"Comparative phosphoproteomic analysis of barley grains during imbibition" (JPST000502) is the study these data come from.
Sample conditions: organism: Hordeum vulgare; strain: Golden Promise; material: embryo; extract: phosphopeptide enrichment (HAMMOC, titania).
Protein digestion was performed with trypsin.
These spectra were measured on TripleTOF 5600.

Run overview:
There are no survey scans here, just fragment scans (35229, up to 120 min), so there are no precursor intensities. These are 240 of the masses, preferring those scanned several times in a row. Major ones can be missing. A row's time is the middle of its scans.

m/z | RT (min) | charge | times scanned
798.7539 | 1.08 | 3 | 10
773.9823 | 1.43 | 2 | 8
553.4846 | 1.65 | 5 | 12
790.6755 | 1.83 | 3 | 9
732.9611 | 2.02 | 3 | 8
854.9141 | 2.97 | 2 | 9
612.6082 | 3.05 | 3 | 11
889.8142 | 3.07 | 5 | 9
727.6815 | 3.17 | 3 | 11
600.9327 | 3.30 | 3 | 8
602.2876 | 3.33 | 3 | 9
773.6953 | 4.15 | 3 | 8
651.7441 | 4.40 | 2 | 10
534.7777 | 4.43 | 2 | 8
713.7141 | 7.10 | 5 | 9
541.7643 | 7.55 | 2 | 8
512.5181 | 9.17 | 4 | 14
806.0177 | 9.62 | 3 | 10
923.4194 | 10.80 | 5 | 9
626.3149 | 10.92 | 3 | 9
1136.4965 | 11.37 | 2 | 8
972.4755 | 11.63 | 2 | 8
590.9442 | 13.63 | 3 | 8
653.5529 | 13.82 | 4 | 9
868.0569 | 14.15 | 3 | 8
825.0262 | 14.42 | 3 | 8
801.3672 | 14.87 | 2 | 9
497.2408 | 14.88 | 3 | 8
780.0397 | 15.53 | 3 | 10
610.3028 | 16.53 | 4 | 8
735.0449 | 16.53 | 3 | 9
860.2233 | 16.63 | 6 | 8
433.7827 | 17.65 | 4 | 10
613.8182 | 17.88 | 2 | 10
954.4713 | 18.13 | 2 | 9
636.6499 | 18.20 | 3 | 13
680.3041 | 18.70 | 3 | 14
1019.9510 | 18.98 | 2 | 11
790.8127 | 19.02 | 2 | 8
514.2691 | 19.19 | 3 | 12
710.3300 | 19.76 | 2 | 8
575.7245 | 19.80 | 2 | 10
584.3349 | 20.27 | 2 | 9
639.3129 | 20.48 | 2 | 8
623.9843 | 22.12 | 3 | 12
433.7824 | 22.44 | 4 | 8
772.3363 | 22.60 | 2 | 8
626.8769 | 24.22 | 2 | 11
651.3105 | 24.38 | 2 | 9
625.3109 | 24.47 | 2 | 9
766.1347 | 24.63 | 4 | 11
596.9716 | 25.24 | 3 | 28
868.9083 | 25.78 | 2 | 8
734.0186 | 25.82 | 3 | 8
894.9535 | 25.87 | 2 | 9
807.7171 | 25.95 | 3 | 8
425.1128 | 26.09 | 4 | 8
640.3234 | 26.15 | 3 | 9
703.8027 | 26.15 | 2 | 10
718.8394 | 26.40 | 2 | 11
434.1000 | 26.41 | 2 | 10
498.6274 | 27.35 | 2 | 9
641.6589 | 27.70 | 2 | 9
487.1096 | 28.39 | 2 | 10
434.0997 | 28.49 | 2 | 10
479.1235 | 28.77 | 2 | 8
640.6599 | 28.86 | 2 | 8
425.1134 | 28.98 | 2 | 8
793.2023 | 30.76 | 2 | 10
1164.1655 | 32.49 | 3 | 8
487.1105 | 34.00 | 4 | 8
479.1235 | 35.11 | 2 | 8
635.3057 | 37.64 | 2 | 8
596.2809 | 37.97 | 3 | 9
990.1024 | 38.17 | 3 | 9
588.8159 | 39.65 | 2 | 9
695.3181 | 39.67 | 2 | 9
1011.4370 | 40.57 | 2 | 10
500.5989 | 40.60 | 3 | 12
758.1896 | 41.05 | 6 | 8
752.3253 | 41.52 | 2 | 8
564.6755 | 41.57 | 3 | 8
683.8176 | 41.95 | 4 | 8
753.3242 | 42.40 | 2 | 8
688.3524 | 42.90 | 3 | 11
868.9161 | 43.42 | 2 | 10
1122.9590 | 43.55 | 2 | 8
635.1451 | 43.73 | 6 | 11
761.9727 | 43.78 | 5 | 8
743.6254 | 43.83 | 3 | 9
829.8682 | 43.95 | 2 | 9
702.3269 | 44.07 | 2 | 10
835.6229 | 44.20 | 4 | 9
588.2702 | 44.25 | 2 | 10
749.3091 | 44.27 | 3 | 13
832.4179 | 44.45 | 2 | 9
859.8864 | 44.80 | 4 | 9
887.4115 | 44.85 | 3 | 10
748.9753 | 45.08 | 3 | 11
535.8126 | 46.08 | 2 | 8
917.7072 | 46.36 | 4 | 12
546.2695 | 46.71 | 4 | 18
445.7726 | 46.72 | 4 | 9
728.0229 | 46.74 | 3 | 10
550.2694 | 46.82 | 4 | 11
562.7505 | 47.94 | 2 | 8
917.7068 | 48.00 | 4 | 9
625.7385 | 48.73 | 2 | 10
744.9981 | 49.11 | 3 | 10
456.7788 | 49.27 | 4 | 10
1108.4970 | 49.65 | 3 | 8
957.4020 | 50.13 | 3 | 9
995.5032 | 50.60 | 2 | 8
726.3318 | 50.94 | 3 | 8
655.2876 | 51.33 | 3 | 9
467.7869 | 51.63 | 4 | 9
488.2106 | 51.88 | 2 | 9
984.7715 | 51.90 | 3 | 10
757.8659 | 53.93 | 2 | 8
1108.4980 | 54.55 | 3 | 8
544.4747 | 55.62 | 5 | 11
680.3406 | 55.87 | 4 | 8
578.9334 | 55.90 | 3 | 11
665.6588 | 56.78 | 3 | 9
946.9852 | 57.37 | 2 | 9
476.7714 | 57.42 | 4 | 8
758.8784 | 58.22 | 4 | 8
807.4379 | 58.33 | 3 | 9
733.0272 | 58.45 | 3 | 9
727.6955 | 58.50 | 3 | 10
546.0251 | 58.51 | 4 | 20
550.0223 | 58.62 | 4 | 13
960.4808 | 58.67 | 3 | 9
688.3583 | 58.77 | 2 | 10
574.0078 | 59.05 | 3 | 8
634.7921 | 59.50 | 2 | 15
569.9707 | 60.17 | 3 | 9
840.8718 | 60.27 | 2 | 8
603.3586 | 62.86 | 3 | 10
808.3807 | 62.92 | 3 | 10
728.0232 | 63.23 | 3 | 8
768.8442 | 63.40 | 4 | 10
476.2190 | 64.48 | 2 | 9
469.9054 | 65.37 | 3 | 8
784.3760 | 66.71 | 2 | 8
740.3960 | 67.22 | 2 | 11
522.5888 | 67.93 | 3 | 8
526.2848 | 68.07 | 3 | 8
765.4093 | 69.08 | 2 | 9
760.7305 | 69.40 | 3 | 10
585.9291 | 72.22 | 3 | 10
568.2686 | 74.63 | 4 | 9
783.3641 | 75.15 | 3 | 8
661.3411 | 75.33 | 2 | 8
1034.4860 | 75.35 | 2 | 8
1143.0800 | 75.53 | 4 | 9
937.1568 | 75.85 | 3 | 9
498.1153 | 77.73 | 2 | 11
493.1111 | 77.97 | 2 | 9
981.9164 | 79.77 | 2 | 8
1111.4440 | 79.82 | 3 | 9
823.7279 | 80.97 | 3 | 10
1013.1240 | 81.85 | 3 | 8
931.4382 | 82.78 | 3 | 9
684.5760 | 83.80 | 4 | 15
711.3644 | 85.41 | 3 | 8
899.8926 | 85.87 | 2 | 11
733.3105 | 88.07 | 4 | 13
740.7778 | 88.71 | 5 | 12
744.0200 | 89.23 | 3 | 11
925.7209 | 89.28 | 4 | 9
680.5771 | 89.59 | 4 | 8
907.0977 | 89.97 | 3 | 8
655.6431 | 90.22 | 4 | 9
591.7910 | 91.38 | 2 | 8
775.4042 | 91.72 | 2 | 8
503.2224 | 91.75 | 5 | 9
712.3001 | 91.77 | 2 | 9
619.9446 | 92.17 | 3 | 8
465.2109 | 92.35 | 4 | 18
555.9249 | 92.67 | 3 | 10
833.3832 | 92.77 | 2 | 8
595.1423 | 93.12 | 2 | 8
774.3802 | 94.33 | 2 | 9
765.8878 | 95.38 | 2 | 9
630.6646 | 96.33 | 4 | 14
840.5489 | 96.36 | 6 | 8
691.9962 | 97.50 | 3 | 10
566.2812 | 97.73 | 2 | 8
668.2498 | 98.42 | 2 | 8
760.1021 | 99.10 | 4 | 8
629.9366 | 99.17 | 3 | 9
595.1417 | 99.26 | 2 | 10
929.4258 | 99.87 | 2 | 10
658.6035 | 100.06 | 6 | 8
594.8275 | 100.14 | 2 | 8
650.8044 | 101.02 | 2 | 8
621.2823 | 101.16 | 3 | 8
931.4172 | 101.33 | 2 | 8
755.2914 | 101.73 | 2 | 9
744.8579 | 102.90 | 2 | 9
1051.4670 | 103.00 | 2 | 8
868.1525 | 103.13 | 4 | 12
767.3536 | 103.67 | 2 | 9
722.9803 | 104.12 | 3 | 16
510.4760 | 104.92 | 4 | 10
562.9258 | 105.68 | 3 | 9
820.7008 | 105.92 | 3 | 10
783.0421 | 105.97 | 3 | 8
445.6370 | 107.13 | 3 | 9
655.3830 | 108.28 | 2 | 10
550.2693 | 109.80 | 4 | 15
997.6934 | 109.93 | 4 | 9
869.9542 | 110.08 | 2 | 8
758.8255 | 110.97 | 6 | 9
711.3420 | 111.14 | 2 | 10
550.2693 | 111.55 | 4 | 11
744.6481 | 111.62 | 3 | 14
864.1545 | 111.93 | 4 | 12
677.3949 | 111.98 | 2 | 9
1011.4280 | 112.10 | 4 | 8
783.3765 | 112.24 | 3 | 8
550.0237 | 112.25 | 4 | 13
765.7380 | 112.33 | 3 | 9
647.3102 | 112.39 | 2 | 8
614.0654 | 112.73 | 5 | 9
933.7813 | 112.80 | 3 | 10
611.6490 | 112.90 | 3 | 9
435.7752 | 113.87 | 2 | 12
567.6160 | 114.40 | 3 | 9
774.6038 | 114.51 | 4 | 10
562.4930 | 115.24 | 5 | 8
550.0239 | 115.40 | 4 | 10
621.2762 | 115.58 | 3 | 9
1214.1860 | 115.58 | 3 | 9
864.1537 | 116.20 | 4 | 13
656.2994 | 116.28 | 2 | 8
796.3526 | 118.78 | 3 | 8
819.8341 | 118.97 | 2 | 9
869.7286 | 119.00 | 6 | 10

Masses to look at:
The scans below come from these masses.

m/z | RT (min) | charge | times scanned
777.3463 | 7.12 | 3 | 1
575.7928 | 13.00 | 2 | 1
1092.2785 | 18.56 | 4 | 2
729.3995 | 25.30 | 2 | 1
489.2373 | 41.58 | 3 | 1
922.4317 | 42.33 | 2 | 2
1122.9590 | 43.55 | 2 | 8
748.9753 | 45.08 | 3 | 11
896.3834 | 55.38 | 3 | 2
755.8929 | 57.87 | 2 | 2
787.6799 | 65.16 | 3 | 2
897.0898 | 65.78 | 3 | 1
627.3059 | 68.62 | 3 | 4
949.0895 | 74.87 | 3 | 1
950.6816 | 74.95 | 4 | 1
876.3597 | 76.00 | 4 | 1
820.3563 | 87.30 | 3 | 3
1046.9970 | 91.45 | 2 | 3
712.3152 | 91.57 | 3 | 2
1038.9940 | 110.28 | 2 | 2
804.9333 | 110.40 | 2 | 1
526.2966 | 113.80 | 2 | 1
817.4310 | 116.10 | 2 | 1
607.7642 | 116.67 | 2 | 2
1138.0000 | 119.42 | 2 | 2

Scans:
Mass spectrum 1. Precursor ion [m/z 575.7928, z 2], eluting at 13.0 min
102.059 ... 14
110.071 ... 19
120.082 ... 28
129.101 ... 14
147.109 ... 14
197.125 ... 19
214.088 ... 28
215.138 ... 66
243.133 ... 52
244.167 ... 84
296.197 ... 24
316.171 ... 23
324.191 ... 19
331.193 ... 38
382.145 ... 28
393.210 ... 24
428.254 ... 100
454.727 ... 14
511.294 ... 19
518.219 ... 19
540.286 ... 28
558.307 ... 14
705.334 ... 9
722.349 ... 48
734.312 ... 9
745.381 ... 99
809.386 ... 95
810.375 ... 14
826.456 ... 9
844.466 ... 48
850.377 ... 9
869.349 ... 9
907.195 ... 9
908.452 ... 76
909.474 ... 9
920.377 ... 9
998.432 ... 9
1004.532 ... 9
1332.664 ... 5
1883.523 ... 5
Fragment annotation: immonium F 120.082; y1-H2O 129.101; a2 215.138; b2 243.133; y2 244.167; b3-H2O 324.191; y3 331.193; internal SFM[Oxidation] 382.145; y4 428.254; y8²⁺ 454.727; b6-H2O 705.334; y6 722.349; y7-CH4SO 745.381; y7 809.386; y8 908.452
Assignment: ELVSFM[Oxidation]PSPK
Confidence: 0.99

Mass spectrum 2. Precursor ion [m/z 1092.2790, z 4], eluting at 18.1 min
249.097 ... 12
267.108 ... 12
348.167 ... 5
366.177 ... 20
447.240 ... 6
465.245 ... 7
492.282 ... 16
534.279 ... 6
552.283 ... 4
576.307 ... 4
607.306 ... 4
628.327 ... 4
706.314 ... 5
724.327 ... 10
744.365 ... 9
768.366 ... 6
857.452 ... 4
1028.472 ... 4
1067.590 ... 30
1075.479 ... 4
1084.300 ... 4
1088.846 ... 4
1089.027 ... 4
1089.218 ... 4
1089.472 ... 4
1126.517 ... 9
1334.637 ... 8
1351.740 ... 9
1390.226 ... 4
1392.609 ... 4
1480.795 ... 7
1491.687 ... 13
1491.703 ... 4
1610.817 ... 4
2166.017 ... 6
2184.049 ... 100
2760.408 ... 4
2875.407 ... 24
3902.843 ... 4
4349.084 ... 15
Fragment annotation: b2-H2O 249.097; b2 267.108; b3-H2O 348.167; b3 366.177; b4-H2O 447.240; b4 465.245; y4 492.282; b5 552.283; y5 607.306; b7-H2O 706.314; b7 724.327; y6 744.365; y7 857.452; y9 1067.590; y12 1351.740; b13 1392.609; y13 1480.795; b14 1491.687; y26 2875.407
Assignment: EHVVSGDPYVDGHVPAITS[Phospho]SNAAM[Oxidation]LLEEGNLPLIHDPTFK
Confidence: 0.35
Close rivals: EHVVSGDPYVDGHVPAITSS[Phospho]NAAM[Oxidation]LLEEGNLPLIHDPTFK (prob. 0.35); EHVVSGDPYVDGHVPAIT[Phospho]SSNAAM[Oxidation]LLEEGNLPLIHDPTFK (prob. 0.20)
Positional isomers that this scan does not fully resolve.

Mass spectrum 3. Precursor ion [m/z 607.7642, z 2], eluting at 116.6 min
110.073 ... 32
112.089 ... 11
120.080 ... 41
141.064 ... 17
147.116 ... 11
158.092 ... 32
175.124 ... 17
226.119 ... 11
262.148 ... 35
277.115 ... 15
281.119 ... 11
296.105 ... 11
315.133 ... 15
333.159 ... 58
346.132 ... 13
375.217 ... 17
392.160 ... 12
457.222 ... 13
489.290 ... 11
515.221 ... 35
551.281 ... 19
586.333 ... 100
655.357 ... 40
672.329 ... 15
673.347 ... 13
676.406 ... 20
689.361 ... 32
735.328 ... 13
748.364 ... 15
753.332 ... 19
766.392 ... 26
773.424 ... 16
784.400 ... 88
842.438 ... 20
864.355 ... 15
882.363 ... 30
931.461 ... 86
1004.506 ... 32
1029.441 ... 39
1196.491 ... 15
Fragment annotation: immonium R-NH3 112.089; immonium F 120.080; a2 158.092; y2 262.148; b3 333.159; y8²⁺ 515.221; y5 586.333; y6-H3PO4 655.357; y6-H2O 735.328; y6 753.332; y7-H3PO4 784.400; y7-H2O 864.355; y7 882.363; y8-H3PO4 931.461; y8 1029.441
Assignment: NAFES[Phospho]PNLSR
Confidence: 0.99

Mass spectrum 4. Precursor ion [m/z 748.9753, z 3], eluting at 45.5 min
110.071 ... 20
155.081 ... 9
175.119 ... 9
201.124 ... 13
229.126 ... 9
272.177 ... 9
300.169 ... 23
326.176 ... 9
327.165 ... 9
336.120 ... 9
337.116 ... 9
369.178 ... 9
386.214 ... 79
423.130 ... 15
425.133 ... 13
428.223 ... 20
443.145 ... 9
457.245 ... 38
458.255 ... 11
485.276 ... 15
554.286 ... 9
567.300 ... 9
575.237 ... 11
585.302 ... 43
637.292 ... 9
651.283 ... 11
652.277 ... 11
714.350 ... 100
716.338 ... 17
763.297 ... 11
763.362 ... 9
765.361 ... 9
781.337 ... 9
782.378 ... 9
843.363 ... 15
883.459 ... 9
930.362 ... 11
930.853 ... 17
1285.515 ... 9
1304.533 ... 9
Fragment annotation: internal PG 155.081; y1 175.119; y5²⁺ 229.126; a2 272.177; b2 300.169; y4-NH3 369.178; y4 386.214; b3 428.223; y5 457.245; y6 585.302; y7 714.350; y12-H3PO4 1285.515; b11-H3PO4 1304.533
Assignment: LWQYGDVES[Phospho]DEEEQAPGGR
Confidence: 0.95

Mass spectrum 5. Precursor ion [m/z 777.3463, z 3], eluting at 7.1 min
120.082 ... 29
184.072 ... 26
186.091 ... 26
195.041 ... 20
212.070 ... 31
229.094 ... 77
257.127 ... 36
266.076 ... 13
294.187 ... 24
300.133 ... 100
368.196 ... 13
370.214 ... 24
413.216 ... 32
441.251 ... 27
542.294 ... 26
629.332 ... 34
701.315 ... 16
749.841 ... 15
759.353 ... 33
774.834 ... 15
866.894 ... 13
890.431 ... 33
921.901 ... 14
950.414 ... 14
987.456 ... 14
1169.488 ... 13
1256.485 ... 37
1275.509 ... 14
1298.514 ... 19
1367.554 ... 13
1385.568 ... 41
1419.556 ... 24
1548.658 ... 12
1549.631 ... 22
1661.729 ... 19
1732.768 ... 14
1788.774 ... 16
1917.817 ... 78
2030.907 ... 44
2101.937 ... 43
Fragment annotation: immonium F 120.082; b2-NH3 212.070; b2 229.094; internal GQA 257.127; y2 294.187; b3 300.133; b4 413.216; y3 441.251; y4 542.294; y5 629.332; y16³⁺ 701.315; y7 890.431; y13-H2O²⁺ 921.901; y14-H2O²⁺ 950.414; y8 1298.514; y9-H2O 1367.554; y9 1385.568; y11 1661.729; y12 1732.768; y14 1917.817; y15 2030.907; y16 2101.937
Assignment: NNAIGQALYSC[Glutathione]NFSTFFK
Confidence: 0.90

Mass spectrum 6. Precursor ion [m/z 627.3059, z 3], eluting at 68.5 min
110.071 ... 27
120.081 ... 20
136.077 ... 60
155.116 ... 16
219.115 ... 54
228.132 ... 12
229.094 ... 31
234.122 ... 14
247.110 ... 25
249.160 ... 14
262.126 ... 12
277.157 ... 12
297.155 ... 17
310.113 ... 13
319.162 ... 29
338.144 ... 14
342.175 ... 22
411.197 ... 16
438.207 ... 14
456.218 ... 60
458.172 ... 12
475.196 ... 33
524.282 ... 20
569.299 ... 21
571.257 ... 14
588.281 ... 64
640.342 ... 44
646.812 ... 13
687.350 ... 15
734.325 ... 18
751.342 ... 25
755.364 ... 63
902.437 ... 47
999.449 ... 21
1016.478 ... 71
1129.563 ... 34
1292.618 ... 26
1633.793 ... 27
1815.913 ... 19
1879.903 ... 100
Fragment annotation: immonium H 110.071; immonium F 120.081; immonium Y 136.077; a2 219.115; internal NI 228.132; internal NN 229.094; b2 247.110; b3-CH4SO 297.155; internal HGD 310.113; y3 319.162; internal NNI 342.175; b4-CH4SO 411.197; y4-H2O 438.207; y4 456.218; b4-NH3 458.172; b4 475.196; b5-CH4SO 524.282; y5 569.299; b5-NH3 571.257; b5 588.281; y6 640.342; y11²⁺ 646.812; b6-NH3 734.325; b6 751.342; y7 755.364; y8 902.437; y9-NH3 999.449; y9 1016.478; y10 1129.563; y11 1292.618; y14 1633.793; parent 1879.903
Assignment: M[Oxidation]VNNIYLNFDALHGDK
Confidence: 0.99

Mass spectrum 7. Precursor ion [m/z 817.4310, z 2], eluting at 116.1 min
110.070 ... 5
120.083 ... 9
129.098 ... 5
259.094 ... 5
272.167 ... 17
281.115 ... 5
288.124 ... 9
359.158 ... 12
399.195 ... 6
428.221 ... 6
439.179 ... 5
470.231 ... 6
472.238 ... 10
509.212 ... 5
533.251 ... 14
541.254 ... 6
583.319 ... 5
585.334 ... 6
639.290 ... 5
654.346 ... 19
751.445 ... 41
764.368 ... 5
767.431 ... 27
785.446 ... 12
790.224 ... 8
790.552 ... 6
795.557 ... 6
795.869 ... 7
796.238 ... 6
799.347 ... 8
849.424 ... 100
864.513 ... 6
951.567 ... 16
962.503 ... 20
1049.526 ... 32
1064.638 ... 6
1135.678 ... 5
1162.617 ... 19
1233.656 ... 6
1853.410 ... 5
Fragment annotation: y2 272.167; internal ASEA 359.158; y4-H3PO4 428.221; b5 472.238; b6 585.334; y5 639.290; b7-H2O 654.346; y7-H3PO4 751.445; b8-H2O 767.431; b8 785.446; y7 849.424; y8-H3PO4 864.513; y9-H3PO4 951.567; y8 962.503; y9 1049.526; y10-H3PO4 1064.638; y11-H3PO4 1135.678; y10 1162.617; y11 1233.656
Assignment: IASEALSIPLLSS[Phospho]PR
Confidence: 0.90
Close rivals: IASEALSIPLLS[Phospho]SPR (prob. 0.10)
Positional isomers that this scan does not fully resolve.

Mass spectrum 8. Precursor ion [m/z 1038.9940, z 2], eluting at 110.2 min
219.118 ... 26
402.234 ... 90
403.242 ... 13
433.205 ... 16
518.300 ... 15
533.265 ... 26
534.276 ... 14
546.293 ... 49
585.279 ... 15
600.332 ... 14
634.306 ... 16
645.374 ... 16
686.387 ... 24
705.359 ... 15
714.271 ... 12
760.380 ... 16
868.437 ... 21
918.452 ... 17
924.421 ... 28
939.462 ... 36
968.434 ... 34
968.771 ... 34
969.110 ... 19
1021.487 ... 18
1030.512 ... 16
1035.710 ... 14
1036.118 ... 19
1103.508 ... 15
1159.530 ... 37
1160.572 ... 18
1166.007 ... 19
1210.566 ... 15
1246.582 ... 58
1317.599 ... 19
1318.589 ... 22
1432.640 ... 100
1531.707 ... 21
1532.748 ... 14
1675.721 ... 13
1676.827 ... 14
Fragment annotation: y4 402.234; b4 433.205; a5 518.300; y5 533.265; b5 546.293; y7 705.359; b7 760.380; y8 868.437; b9 918.452; y9 939.462; y11 1159.530; y12 1246.582; y13 1317.599; y14 1432.640; y15 1531.707
Assignment: AFVDLVDASGYAYATMPSAK
Confidence: 0.90

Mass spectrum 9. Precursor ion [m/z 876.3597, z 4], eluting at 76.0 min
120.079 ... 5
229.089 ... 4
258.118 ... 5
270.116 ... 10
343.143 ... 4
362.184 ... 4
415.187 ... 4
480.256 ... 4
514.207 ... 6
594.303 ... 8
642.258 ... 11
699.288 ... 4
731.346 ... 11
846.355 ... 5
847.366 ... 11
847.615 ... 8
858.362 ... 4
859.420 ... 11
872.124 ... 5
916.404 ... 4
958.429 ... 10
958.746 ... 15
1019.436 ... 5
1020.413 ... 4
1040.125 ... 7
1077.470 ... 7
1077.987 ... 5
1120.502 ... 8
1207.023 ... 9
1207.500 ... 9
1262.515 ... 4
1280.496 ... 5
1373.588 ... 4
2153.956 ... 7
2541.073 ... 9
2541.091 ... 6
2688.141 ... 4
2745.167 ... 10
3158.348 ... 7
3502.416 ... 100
Fragment annotation: immonium F 120.079; b4 229.089; y4 480.256; y5 594.303; y6 731.346; y8 859.420; y27³⁺ 958.429; y9 1019.436; y18²⁺ 1077.470; y10 1120.502; y21²⁺ 1207.023; y11-H2O 1262.515; y18 2153.956; y23 2541.073; y24 2688.141; y25 2745.167; parent 3502.416
Assignment: GGGGS[Phospho]SFGAGFGAGSDVRPGDWYC[Carbamidomethyl]TC[Carbamidomethyl]GAHNFASR
Confidence: 0.45
Close rivals: GGGGSS[Phospho]FGAGFGAGSDVRPGDWYC[Carbamidomethyl]TC[Carbamidomethyl]GAHNFASR (prob. 0.45)
Positional isomers that this scan does not fully resolve.

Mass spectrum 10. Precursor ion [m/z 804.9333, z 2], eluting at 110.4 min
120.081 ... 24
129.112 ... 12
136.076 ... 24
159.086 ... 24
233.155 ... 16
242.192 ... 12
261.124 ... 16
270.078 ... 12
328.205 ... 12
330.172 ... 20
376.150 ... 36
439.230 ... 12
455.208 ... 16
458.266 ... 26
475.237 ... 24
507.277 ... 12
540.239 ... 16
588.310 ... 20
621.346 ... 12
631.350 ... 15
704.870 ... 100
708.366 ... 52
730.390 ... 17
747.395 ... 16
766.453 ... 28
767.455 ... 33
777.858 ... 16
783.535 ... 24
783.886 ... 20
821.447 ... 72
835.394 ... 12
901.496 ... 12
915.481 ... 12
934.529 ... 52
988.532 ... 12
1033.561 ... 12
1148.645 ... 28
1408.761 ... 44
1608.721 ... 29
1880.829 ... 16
Fragment annotation: immonium R 129.112; immonium Y 136.076; internal PY 261.124; internal PYD 376.150; y4 458.266; y5 621.346; y12²⁺ 704.870; y6 708.366; y7 821.447; b8 901.496; y8 934.529; b9 988.532; y10 1148.645; y12 1408.761
Assignment: VTPYDVLLSYPVSR
Confidence: 0.99

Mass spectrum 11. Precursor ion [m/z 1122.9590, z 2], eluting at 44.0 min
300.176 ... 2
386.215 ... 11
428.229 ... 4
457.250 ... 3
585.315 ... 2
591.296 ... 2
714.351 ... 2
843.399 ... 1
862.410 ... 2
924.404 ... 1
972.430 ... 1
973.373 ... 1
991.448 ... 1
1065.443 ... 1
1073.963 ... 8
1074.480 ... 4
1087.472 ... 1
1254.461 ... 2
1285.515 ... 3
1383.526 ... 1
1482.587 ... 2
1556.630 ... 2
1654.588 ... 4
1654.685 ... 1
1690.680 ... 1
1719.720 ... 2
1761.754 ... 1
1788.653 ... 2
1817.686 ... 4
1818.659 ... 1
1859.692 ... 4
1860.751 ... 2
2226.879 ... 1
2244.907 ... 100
Same neutral mass as scan 4, in a different charge state, but 2 min earlier. Recurring here: scan 4's b2, b3, y4, y5, y6 and y7.
Fragment annotation: b2 300.176; y4 386.215; b3 428.229; y5 457.250; y6 585.315; b4 591.296; y7 714.351; y8 843.399; b7 862.410; y17-H3PO4²⁺ 924.404; y9 972.430; y17²⁺ 973.373; b8 991.448; parent-H3PO4²⁺ 1073.963; y10 1087.472; y11 1254.461; y12-H3PO4 1285.515; y12 1383.526; y13 1482.587; y15-H3PO4 1556.630; b14-H3PO4 1690.680; y16-H3PO4 1719.720; b15-H3PO4 1761.754; b14 1788.653; y16 1817.686; b15 1859.692; parent 2244.907
Assignment: LWQYGDVES[Phospho]DEEEQAPGGR
Confidence: 0.99

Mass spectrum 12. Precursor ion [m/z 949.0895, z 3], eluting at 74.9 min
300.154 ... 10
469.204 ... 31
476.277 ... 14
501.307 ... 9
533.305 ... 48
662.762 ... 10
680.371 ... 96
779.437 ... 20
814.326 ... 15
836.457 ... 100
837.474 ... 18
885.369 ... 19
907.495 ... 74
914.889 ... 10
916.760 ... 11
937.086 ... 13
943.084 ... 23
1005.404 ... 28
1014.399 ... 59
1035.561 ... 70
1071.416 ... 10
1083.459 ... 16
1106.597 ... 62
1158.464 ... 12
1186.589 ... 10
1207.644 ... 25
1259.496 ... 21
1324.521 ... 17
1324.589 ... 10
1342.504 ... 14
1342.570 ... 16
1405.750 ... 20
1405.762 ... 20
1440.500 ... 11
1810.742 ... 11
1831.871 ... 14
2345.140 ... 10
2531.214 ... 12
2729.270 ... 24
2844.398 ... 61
Fragment annotation: internal PTT 300.154; b4 469.204; y4 476.277; y5 533.305; y6 680.371; y7 779.437; b7 814.326; y8 836.457; b8 885.369; y9 907.495; parent-H2O³⁺ 943.084; b9 1014.399; y10 1035.561; b10 1071.416; y11 1106.597; b11 1158.464; y12 1207.644; b12 1259.496; y14 1405.750; b13 1440.500; y18 1831.871
Assignment: DPQQDETAEGSTT[Phospho]PTTAQAGVFGSLTR
Confidence: 0.90
Close rivals: DPQQDETAEGST[Phospho]TPTTAQAGVFGSLTR (prob. 0.05)
Positional isomers that this scan does not fully resolve.

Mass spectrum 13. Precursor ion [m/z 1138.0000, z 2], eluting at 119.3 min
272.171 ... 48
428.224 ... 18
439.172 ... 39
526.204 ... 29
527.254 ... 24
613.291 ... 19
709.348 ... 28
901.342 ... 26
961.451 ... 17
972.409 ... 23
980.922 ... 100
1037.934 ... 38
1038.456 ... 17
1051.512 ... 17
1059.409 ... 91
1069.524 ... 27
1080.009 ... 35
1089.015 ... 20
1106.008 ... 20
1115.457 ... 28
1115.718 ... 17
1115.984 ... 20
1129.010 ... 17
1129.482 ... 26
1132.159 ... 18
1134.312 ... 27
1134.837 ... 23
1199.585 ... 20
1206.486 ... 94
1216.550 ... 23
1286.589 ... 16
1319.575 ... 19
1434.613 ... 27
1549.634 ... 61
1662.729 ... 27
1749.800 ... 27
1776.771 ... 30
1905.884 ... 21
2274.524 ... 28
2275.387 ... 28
Fragment annotation: y2 272.171; y4-H3PO4 428.224; y3 439.172; y4 526.204; b6 613.291; b7-NH3 709.348; y7 901.342; y9-H3PO4 961.451; y17-NH3²⁺ 972.409; y17²⁺ 980.922; y18²⁺ 1037.934; b10-H2O 1051.512; y9 1059.409; b10 1069.524; parent-H3PO4²⁺ 1089.015; parent-CH4SO²⁺ 1106.008; parent-H2O²⁺ 1129.010; parent-NH3²⁺ 1129.482; y10 1206.486; b12-NH3 1286.589; y11 1319.575; y12 1434.613; y13 1549.634; y14 1662.729; b16 1749.800; y15 1776.771; b18-H3PO4 1905.884
Assignment: SLNPSNLDDLFSAEM[Oxidation]VSS[Phospho]PR
Confidence: 0.95

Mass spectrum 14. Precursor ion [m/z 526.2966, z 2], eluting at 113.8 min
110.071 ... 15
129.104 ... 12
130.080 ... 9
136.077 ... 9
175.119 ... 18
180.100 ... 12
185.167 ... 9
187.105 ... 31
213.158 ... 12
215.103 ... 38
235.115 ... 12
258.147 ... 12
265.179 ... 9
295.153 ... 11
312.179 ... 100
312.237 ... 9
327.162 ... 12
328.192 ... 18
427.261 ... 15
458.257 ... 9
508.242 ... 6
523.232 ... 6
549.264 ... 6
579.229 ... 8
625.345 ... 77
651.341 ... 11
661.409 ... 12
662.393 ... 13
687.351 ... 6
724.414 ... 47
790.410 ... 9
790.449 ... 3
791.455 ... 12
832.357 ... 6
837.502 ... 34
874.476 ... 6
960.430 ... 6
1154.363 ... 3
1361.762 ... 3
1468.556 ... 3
Fragment annotation: immonium H 110.071; y1 175.119; a2 187.105; b2 215.103; y2-NH3 295.153; y2 312.179; b3 328.192; b4 427.261; y5 625.345; y6 724.414; y7 837.502
Assignment: DVLVVVDHR
Confidence: 0.99

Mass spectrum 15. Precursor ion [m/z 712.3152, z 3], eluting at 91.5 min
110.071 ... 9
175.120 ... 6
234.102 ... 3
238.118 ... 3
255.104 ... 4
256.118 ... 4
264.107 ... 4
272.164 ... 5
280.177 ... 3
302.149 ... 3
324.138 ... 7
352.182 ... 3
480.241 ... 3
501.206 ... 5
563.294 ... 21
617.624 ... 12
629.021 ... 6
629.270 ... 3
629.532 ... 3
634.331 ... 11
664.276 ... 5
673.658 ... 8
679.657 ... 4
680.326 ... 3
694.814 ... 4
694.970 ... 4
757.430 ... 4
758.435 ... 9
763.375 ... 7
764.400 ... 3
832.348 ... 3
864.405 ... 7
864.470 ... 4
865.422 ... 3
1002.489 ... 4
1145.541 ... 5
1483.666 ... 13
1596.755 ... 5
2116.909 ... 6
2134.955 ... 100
Fragment annotation: immonium H 110.071; y1 175.120; internal PGF 302.149; y5 563.294; y6 634.331; parent-H3PO4³⁺ 679.657; y7 763.375; y11 1145.541; y15 1483.666; y16 1596.755
Assignment: VS[Phospho]SANLGGHSSGHTEAPGFSR
Confidence: 0.45
Close rivals: VSS[Phospho]ANLGGHSSGHTEAPGFSR (prob. 0.40)
Positional isomers that this scan does not fully resolve.

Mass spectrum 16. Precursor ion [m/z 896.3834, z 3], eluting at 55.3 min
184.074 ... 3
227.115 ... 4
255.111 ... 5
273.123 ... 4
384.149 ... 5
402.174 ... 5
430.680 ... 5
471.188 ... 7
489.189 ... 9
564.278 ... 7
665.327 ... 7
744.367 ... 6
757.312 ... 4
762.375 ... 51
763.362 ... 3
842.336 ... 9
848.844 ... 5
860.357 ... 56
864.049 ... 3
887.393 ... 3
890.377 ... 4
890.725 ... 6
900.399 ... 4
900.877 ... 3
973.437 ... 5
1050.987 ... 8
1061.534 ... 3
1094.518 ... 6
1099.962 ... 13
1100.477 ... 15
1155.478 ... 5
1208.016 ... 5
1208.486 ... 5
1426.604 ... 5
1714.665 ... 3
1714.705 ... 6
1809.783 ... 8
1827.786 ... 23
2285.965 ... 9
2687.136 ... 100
Fragment annotation: b3-H2O 184.074; b4-H2O 255.111; b4 273.123; b5-H2O 384.149; y8²⁺ 430.680; b6-H2O 471.188; b6 489.189; y6-H3PO4 564.278; y7-H3PO4 665.327; y8-H3PO4 762.375; y8-H2O 842.336; b17-H2O²⁺ 848.844; y8 860.357; parent-H2O³⁺ 890.377; y16²⁺ 900.877; y9 973.437; y20-H3PO4²⁺ 1050.987; y11-H3PO4 1061.534; y21-H3PO4²⁺ 1094.518; y20²⁺ 1099.962; y22²⁺ 1208.016; b17 1714.705; b18-H2O 1809.783; b18 1827.786; y21 2285.965; parent 2687.136
Assignment: GGSAESPDSVHNNFEDALPTSGS[Phospho]FGK
Confidence: 0.45
Close rivals: GGSAESPDSVHNNFEDALPTS[Phospho]GSFGK (prob. 0.45)
Positional isomers that this scan does not fully resolve.

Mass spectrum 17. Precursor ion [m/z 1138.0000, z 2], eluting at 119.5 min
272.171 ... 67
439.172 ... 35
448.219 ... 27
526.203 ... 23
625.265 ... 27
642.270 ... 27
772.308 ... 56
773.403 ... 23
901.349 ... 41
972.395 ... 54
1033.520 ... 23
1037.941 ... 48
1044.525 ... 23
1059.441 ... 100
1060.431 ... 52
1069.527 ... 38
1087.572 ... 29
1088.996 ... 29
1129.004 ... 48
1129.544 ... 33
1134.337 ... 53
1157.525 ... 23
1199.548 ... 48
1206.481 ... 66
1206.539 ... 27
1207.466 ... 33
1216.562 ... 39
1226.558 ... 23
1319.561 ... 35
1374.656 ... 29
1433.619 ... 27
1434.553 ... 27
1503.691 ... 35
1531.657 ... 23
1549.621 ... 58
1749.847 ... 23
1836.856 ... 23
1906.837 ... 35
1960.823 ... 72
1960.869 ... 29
Same precursor as scan 13 and at about the same time. Shared peaks include scan 13's y2, y3, y4, y7, y10, y11, y13 and y18²⁺.
Fragment annotation: y2 272.171; y3 439.172; y4 526.203; y5 625.265; internal PSNLDD 642.270; y6 772.308; y7 901.349; y8 972.395; y18²⁺ 1037.941; b10 1069.527; parent-H3PO4²⁺ 1088.996; parent-H2O²⁺ 1129.004; b11-NH3 1199.548; y10 1206.481; b11 1216.562; y11 1319.561; b13 1374.656; b14 1503.691; y13 1549.621; b17 1836.856; y17 1960.823
Assignment: SLNPSNLDDLFSAEM[Oxidation]VSS[Phospho]PR
Confidence: 0.98

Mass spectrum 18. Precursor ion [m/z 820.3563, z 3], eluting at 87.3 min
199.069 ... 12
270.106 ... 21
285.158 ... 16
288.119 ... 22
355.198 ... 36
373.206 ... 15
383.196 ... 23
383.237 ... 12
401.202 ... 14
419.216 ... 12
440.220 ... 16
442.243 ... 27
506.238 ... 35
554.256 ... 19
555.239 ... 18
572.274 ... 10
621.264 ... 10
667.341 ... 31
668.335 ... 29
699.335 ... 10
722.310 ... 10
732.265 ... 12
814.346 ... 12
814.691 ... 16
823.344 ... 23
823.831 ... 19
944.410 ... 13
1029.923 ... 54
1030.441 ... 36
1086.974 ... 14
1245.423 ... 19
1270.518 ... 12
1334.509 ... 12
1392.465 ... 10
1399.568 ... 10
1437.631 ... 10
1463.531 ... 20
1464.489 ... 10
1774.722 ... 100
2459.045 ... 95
Fragment annotation: b2-H2O 199.069; b3-H2O 270.106; internal LGN 285.158; b3 288.119; a4 373.206; b4-H2O 383.196; b4 401.202; b5-H2O 440.220; y4-CH4SO 442.243; y4 506.238; b6-H2O 554.256; b6-NH3 555.239; b6 572.274; y5 621.264; b7-H2O 667.341; b7-NH3 668.335; y6 722.310; y10²⁺ 732.265; parent-H2O³⁺ 814.346; parent-NH3³⁺ 814.691; y14²⁺ 944.410; y16²⁺ 1029.923; y8 1245.423; y9 1392.465; y10 1463.531; y13 1774.722; parent 2459.045
Assignment: ESALGNIPTIAFC[Glutathione]DTDSPM[Oxidation]R
Confidence: 0.85

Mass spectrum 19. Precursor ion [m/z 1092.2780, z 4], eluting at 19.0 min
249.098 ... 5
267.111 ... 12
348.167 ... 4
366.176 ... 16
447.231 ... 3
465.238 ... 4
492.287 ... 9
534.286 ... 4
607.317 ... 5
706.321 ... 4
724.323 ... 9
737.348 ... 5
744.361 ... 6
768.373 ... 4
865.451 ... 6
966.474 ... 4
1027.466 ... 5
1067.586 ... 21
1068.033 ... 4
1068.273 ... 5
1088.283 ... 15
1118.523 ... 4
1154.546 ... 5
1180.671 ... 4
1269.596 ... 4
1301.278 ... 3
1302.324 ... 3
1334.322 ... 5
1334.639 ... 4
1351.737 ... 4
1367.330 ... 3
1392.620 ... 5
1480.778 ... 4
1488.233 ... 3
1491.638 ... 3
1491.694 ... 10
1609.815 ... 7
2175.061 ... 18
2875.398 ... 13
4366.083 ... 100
Fragment annotation: b2-H2O 249.098; b2 267.111; b3-H2O 348.167; b3 366.176; b4-H2O 447.231; b4 465.238; y4 492.287; y5 607.317; b7-H2O 706.321; b7 724.323; b14-H2O²⁺ 737.348; y6 744.361; y9 1067.586; y10 1180.671; y36³⁺ 1301.278; y37³⁺ 1334.322; y12 1351.737; y38³⁺ 1367.330; b13 1392.620; y13 1480.778; b14 1491.694; y14 1609.815; y26 2875.398; parent 4366.083
Assignment: EHVVSGDPYVDGHVPAITS[Phospho]SNAAM[Oxidation]LLEEGNLPLIHDPTFK
Confidence: 0.35
Close rivals: EHVVSGDPYVDGHVPAITSS[Phospho]NAAM[Oxidation]LLEEGNLPLIHDPTFK (prob. 0.35); EHVVSGDPYVDGHVPAIT[Phospho]SSNAAM[Oxidation]LLEEGNLPLIHDPTFK (prob. 0.20)
Positional isomers that this scan does not fully resolve.

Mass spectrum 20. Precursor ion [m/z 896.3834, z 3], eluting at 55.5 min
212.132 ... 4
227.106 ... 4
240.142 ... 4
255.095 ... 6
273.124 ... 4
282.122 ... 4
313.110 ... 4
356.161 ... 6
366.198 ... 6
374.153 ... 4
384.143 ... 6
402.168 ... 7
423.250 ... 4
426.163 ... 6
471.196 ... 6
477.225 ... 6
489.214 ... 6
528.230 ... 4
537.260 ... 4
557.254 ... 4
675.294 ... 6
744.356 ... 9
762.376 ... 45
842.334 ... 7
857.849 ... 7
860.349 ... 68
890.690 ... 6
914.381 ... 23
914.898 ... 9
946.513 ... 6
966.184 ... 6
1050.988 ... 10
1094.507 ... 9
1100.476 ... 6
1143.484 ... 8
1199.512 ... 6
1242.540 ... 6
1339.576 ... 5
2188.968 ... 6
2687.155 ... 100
Fragment annotation: b4 273.124; b5 402.168; y8-H3PO4 762.376; y8-H2O 842.334; b17²⁺ 857.849; y8 860.349; parent-NH3³⁺ 890.690; b18²⁺ 914.381; y10-H3PO4 946.513; y20-H3PO4²⁺ 1050.988; y21-H3PO4²⁺ 1094.507; y21²⁺ 1143.484; y22-NH3²⁺ 1199.512
Assignment: GGSAESPDSVHNNFEDALPTSGS[Phospho]FGK
Confidence: 0.30
Close rivals: GGSAESPDSVHNNFEDALPTS[Phospho]GSFGK (prob. 0.25)
Positional isomers that this scan does not fully resolve.

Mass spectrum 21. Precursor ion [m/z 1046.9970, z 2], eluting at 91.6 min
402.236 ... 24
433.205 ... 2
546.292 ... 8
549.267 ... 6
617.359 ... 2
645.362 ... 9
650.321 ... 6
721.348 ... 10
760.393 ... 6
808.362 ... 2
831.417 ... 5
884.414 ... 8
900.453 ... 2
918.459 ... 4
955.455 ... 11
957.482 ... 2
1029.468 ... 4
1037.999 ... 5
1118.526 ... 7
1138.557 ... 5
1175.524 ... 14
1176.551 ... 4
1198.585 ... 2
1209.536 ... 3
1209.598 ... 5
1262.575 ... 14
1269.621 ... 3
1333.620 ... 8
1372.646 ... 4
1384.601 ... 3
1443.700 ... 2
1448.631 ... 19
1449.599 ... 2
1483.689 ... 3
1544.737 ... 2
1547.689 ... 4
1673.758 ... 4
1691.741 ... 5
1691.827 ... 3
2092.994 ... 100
Relative to scan 8, this peptide measures about 16.01 Da heavier. Recurring here: scan 8's b4, b5, b7, b9 and y4. Shifted by that mass: that scan's y5 to 549.267, y7 to 721.348, y9 to 955.455, y11 to 1175.524, y12 to 1262.575.
Fragment annotation: y4 402.236; b4 433.205; b5 546.292; y5 549.267; b6 645.362; y6 650.321; y7 721.348; b7 760.393; b8 831.417; y8 884.414; b9-H2O 900.453; b9 918.459; y9 955.455; b10-H2O 957.482; parent-H2O²⁺ 1037.999; y10 1118.526; b11 1138.557; y11 1175.524; b12 1209.598; y12 1262.575; y13-CH4SO 1269.621; y13 1333.620; b13 1372.646; b14 1443.700; y14 1448.631; b15 1544.737; y15 1547.689; b16-H2O 1673.758; b16 1691.741; parent 2092.994
Assignment: AFVDLVDASGYAYATM[Oxidation]PSAK
Confidence: 0.99

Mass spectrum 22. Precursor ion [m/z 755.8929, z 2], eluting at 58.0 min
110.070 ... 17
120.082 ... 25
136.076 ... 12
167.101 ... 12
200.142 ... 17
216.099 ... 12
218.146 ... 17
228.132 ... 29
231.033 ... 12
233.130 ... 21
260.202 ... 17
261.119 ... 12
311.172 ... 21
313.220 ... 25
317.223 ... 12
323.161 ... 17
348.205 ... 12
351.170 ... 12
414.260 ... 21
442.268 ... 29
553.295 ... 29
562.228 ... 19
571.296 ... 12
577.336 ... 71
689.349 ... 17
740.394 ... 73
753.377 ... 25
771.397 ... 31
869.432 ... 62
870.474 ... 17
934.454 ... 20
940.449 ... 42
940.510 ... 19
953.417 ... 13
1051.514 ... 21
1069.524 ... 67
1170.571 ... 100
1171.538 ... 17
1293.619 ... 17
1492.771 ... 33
Fragment annotation: immonium Y 136.076; a3 200.142; y2 218.146; b3 228.132; y3 317.223; b5 442.268; b6-H2O 553.295; y5 577.336; y6 740.394; b8-H2O 753.377; b8 771.397; y7 869.432; b9 934.454; y9-H2O 1051.514; y9 1069.524; y10 1170.571; b12 1293.619
Assignment: GGLLTEAEYPYVAK
Confidence: 0.99

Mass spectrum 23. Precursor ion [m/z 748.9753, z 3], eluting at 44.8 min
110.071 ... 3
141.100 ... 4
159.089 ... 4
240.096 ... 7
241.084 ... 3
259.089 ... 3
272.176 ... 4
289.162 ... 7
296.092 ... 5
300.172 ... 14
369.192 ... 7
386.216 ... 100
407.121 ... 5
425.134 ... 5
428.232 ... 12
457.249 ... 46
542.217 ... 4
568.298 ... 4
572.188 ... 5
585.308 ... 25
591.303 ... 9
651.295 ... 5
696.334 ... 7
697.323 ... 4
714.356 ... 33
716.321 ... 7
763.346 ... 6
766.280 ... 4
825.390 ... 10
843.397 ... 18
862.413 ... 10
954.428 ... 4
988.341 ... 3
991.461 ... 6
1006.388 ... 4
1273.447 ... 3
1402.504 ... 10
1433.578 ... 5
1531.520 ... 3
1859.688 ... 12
The same precursor as scan 4. Recurring here: that scan's b2, b3, y4, y5, y6 and y7.
Fragment annotation: immonium W 159.089; a2 272.176; y3 289.162; b2 300.172; y4-NH3 369.192; y4 386.216; b3 428.232; y5 457.249; y6 585.308; b4 591.303; y7-H2O 696.334; y7-NH3 697.323; y7 714.356; parent-H3PO4³⁺ 716.321; b6 763.346; y8-H2O 825.390; y8 843.397; b7 862.413; y9-H2O 954.428; b8 991.461; b11 1402.504; b12-H3PO4 1433.578; b15 1859.688
Assignment: LWQYGDVES[Phospho]DEEEQAPGGR
Confidence: 0.99

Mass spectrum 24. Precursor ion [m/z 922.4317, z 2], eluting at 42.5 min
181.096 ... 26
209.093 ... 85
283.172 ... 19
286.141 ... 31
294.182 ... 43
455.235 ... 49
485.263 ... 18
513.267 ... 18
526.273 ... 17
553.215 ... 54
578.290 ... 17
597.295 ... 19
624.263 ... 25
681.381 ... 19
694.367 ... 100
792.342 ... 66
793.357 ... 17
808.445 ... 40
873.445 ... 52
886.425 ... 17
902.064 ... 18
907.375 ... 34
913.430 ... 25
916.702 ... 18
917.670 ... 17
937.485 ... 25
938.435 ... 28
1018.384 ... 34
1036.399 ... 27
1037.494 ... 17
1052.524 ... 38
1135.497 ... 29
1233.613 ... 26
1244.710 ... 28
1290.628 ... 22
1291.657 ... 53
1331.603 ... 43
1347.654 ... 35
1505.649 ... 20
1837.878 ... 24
Fragment annotation: b3 286.141; y4-H3PO4 455.235; b6 513.267; y5-H3PO4 526.273; y4 553.215; y7-H3PO4 694.367; y7 792.342; b9 808.445; parent-H3PO4²⁺ 873.445; y8 907.375; parent-H2O²⁺ 913.430; b10 937.485; y9-H3PO4 938.435; y9-H2O 1018.384; y9 1036.399; y10-H3PO4 1037.494; b11 1052.524; y10 1135.497; y12-H3PO4 1233.613; y13-H3PO4 1290.628; b14 1291.657; y12 1331.603; y14-H3PO4 1347.654
Assignment: LGDLGGPVVEDPAAPNS[Phospho]R
Confidence: 0.99

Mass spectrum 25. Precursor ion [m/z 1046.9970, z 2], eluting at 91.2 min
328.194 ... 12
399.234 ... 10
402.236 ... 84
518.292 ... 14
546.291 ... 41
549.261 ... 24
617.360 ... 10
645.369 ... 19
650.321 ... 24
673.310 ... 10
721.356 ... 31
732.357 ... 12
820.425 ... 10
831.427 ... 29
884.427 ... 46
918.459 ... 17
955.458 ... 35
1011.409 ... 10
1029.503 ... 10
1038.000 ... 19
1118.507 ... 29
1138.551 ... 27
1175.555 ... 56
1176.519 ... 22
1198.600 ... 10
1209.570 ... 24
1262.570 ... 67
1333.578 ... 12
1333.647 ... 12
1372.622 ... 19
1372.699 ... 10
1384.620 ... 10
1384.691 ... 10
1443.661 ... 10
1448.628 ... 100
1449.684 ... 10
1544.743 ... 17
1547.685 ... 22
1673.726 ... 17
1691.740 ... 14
Same precursor as scan 21 and at about the same time. Recurring here: that scan's y6, y7, y8, y9, y10, y12, y14 and y15.
Fragment annotation: y4 402.236; b5 546.291; y5 549.261; b6 645.369; y6 650.321; y7 721.356; y8-CH4SO 820.425; b8 831.427; y8 884.427; b9 918.459; y9 955.458; parent-H2O²⁺ 1038.000; y10 1118.507; b11 1138.551; y11 1175.555; b12 1209.570; y12 1262.570; b13 1372.622; b14 1443.661; y14 1448.628; b15 1544.743; y15 1547.685; b16-H2O 1673.726; b16 1691.740
Assignment: AFVDLVDASGYAYATM[Oxidation]PSAK
Confidence: 0.99

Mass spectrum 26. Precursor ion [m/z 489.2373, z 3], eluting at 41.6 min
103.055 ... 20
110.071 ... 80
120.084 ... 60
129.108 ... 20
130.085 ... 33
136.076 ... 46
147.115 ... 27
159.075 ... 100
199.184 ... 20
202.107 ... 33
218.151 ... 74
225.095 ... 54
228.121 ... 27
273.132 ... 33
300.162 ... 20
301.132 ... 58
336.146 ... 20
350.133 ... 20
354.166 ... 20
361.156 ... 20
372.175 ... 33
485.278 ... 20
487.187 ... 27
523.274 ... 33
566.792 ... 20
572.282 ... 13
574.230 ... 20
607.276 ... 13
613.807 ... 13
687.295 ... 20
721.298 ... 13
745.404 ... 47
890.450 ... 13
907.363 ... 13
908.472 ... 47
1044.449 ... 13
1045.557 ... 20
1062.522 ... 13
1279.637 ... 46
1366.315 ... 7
Fragment annotation: immonium H 110.071; immonium F 120.084; y1-NH3 130.085; immonium Y 136.076; y1 147.115; a2 159.075; y2 218.151; internal HY 301.132; b6²⁺ 361.156; y9²⁺ 523.274; y10²⁺ 566.792; b6 721.298; y7 745.404; y8-H2O 890.450; b8 907.363; y8 908.472; y9 1045.557; y11 1279.637
Assignment: DAFSHYGEIIDAK
Confidence: 0.99

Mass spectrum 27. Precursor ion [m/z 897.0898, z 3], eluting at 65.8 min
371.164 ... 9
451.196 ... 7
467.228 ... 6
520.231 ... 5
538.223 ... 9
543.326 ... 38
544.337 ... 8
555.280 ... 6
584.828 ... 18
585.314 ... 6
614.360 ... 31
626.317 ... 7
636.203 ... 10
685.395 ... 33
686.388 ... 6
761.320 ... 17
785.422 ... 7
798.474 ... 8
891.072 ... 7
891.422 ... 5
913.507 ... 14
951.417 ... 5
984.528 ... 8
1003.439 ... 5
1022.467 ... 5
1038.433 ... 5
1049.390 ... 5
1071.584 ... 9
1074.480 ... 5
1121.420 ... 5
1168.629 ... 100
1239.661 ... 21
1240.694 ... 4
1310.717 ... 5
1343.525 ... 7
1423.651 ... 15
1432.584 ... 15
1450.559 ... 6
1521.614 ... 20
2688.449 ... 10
Fragment annotation: b4-H2O 451.196; b5-H3PO4 538.223; y5 543.326; y12²⁺ 584.828; y6 614.360; b5 636.203; y7 685.395; y17²⁺ 785.422; y8 798.474; parent-H2O³⁺ 891.072; parent-NH3³⁺ 891.422; y9 913.507; b10-H3PO4 951.417; y10 984.528; b11-H3PO4 1022.467; b10 1049.390; y11 1071.584; y12 1168.629; y13 1239.661; y14 1310.717; b16-H3PO4 1423.651; b15-H2O 1432.584; b16 1521.614
Assignment: YASFS[Phospho]PSSAAAGTTAAPSADLAAPAVTR
Confidence: 0.65
Close rivals: YAS[Phospho]FSPSSAAAGTTAAPSADLAAPAVTR (prob. 0.20)
Positional isomers that this scan does not fully resolve.

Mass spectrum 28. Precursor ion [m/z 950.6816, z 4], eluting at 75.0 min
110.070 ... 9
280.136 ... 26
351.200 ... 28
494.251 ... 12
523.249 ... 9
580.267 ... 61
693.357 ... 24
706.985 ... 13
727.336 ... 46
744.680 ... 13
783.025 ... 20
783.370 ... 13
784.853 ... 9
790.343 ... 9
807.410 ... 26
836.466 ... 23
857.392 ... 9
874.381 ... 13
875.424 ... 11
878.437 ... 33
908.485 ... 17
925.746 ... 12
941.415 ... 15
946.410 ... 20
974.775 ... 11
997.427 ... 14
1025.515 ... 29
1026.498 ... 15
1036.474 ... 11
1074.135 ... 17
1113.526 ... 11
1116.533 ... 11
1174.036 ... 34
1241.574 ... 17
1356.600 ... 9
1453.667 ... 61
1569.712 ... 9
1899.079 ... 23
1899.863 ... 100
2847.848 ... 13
Fragment annotation: immonium H 110.070; b3 280.136; y3 351.200; y5 523.249; y6 580.267; y7 693.357; b18³⁺ 706.985; y14²⁺ 727.336; b19³⁺ 744.680; b20³⁺ 783.025; y15²⁺ 784.853; y8 807.410; b9-H3PO4 875.424; y9 878.437; b24³⁺ 925.746; parent-NH3⁴⁺ 946.410; b25³⁺ 974.775; y10 1025.515; b28³⁺ 1074.135; b19²⁺ 1116.533; b20²⁺ 1174.036; y12 1241.574; y13 1356.600; y14 1453.667
Assignment: AAHVDS[Phospho]PKSPM[Oxidation]KPEQQYQLDPDSEFANLGGDFGK
Confidence: 0.45
Close rivals: AAHVDSPKS[Phospho]PM[Oxidation]KPEQQYQLDPDSEFANLGGDFGK (prob. 0.30); AAHVDSPKSPM[Oxidation]KPEQQY[Phospho]QLDPDSEFANLGGDFGK (prob. 0.10)
Positional isomers that this scan does not fully resolve.

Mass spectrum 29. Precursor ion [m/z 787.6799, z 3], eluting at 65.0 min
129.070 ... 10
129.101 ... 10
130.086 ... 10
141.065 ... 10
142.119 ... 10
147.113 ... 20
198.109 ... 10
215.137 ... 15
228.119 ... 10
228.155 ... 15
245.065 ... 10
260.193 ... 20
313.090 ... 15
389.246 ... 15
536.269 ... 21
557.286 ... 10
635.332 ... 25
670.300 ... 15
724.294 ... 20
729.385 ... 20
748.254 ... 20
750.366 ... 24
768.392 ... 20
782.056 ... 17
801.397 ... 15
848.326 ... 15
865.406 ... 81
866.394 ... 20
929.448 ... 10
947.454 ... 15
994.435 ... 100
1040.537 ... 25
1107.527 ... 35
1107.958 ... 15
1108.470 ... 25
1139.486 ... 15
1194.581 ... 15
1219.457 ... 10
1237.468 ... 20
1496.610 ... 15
Fragment annotation: y1-H2O 129.101; y1-NH3 130.086; y1 147.113; y2 260.193; y3 389.246; y4 536.269; y5 635.332; y6 750.366; b7-H3PO4 768.392; y7-CH4SO 801.397; y7 865.406; b7 866.394; y8 994.435; y9 1107.527; b19²⁺ 1107.958; b11-NH3 1237.468; b13 1496.610
Assignment: LNLDRS[Phospho]SGDESLEDDVM[Oxidation]EIK
Confidence: 0.40
Close rivals: LNLDRSS[Phospho]GDESLEDDVM[Oxidation]EIK (prob. 0.40); LNLDRSSGDES[Phospho]LEDDVM[Oxidation]EIK (prob. 0.15)
Positional isomers that this scan does not fully resolve.

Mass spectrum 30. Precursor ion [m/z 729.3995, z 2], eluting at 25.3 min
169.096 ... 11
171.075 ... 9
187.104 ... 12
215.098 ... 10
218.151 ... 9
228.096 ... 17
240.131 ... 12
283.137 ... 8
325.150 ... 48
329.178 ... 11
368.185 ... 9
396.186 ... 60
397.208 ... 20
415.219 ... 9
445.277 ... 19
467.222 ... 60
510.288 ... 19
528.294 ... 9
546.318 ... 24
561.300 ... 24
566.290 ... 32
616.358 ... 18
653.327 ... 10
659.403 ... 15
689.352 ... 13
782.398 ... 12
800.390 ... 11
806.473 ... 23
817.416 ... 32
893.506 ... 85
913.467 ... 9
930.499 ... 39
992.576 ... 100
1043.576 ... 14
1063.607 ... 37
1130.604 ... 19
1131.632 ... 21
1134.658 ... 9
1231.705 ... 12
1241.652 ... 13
Fragment annotation: b4-H2O 397.208; b4 415.219; b5-H2O 510.288; b5 528.294; y5 561.300; y6 689.352; y7-NH3 800.390; y7 817.416; y8-NH3 913.467; y8 930.499; y9 1043.576; y10 1130.604
Assignment: DVLSLLQQGLTDR
Confidence: 0.99

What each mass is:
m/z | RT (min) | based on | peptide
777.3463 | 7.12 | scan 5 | NNAIGQALYSC[Glutathione]NFSTFFK
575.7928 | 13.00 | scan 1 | ELVSFM[Oxidation]PSPK
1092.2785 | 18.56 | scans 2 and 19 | EHVVSGDPYVDGHVPAITS[Phospho]SNAAM[Oxidation]LLEEGNLPLIHDPTFK (site uncertain)
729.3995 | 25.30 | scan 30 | DVLSLLQQGLTDR
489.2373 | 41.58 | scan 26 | DAFSHYGEIIDAK
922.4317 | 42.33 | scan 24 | LGDLGGPVVEDPAAPNS[Phospho]R
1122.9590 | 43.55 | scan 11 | LWQYGDVES[Phospho]DEEEQAPGGR
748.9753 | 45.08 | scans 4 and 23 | LWQYGDVES[Phospho]DEEEQAPGGR
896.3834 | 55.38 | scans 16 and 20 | GGSAESPDSVHNNFEDALPTSGS[Phospho]FGK (site uncertain)
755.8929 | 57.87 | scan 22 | GGLLTEAEYPYVAK
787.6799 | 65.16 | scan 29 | LNLDRS[Phospho]SGDESLEDDVM[Oxidation]EIK (site uncertain)
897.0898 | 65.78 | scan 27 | YASFS[Phospho]PSSAAAGTTAAPSADLAAPAVTR (site uncertain)
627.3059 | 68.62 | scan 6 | M[Oxidation]VNNIYLNFDALHGDK
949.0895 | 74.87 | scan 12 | DPQQDETAEGSTT[Phospho]PTTAQAGVFGSLTR (site uncertain)
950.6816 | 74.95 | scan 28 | AAHVDS[Phospho]PKSPM[Oxidation]KPEQQYQLDPDSEFANLGGDFGK (site uncertain)
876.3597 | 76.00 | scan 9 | GGGGS[Phospho]SFGAGFGAGSDVRPGDWYC[Carbamidomethyl]TC[Carbamidomethyl]GAHNFASR (site uncertain)
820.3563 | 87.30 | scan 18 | ESALGNIPTIAFC[Glutathione]DTDSPM[Oxidation]R
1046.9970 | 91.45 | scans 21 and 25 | AFVDLVDASGYAYATM[Oxidation]PSAK
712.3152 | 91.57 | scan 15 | VS[Phospho]SANLGGHSSGHTEAPGFSR (site uncertain)
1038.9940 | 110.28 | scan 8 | AFVDLVDASGYAYATMPSAK
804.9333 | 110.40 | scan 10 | VTPYDVLLSYPVSR
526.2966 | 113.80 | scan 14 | DVLVVVDHR
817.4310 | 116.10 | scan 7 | IASEALSIPLLSS[Phospho]PR (site uncertain)
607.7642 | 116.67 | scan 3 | NAFES[Phospho]PNLSR
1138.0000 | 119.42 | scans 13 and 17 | SLNPSNLDDLFSAEM[Oxidation]VSS[Phospho]PR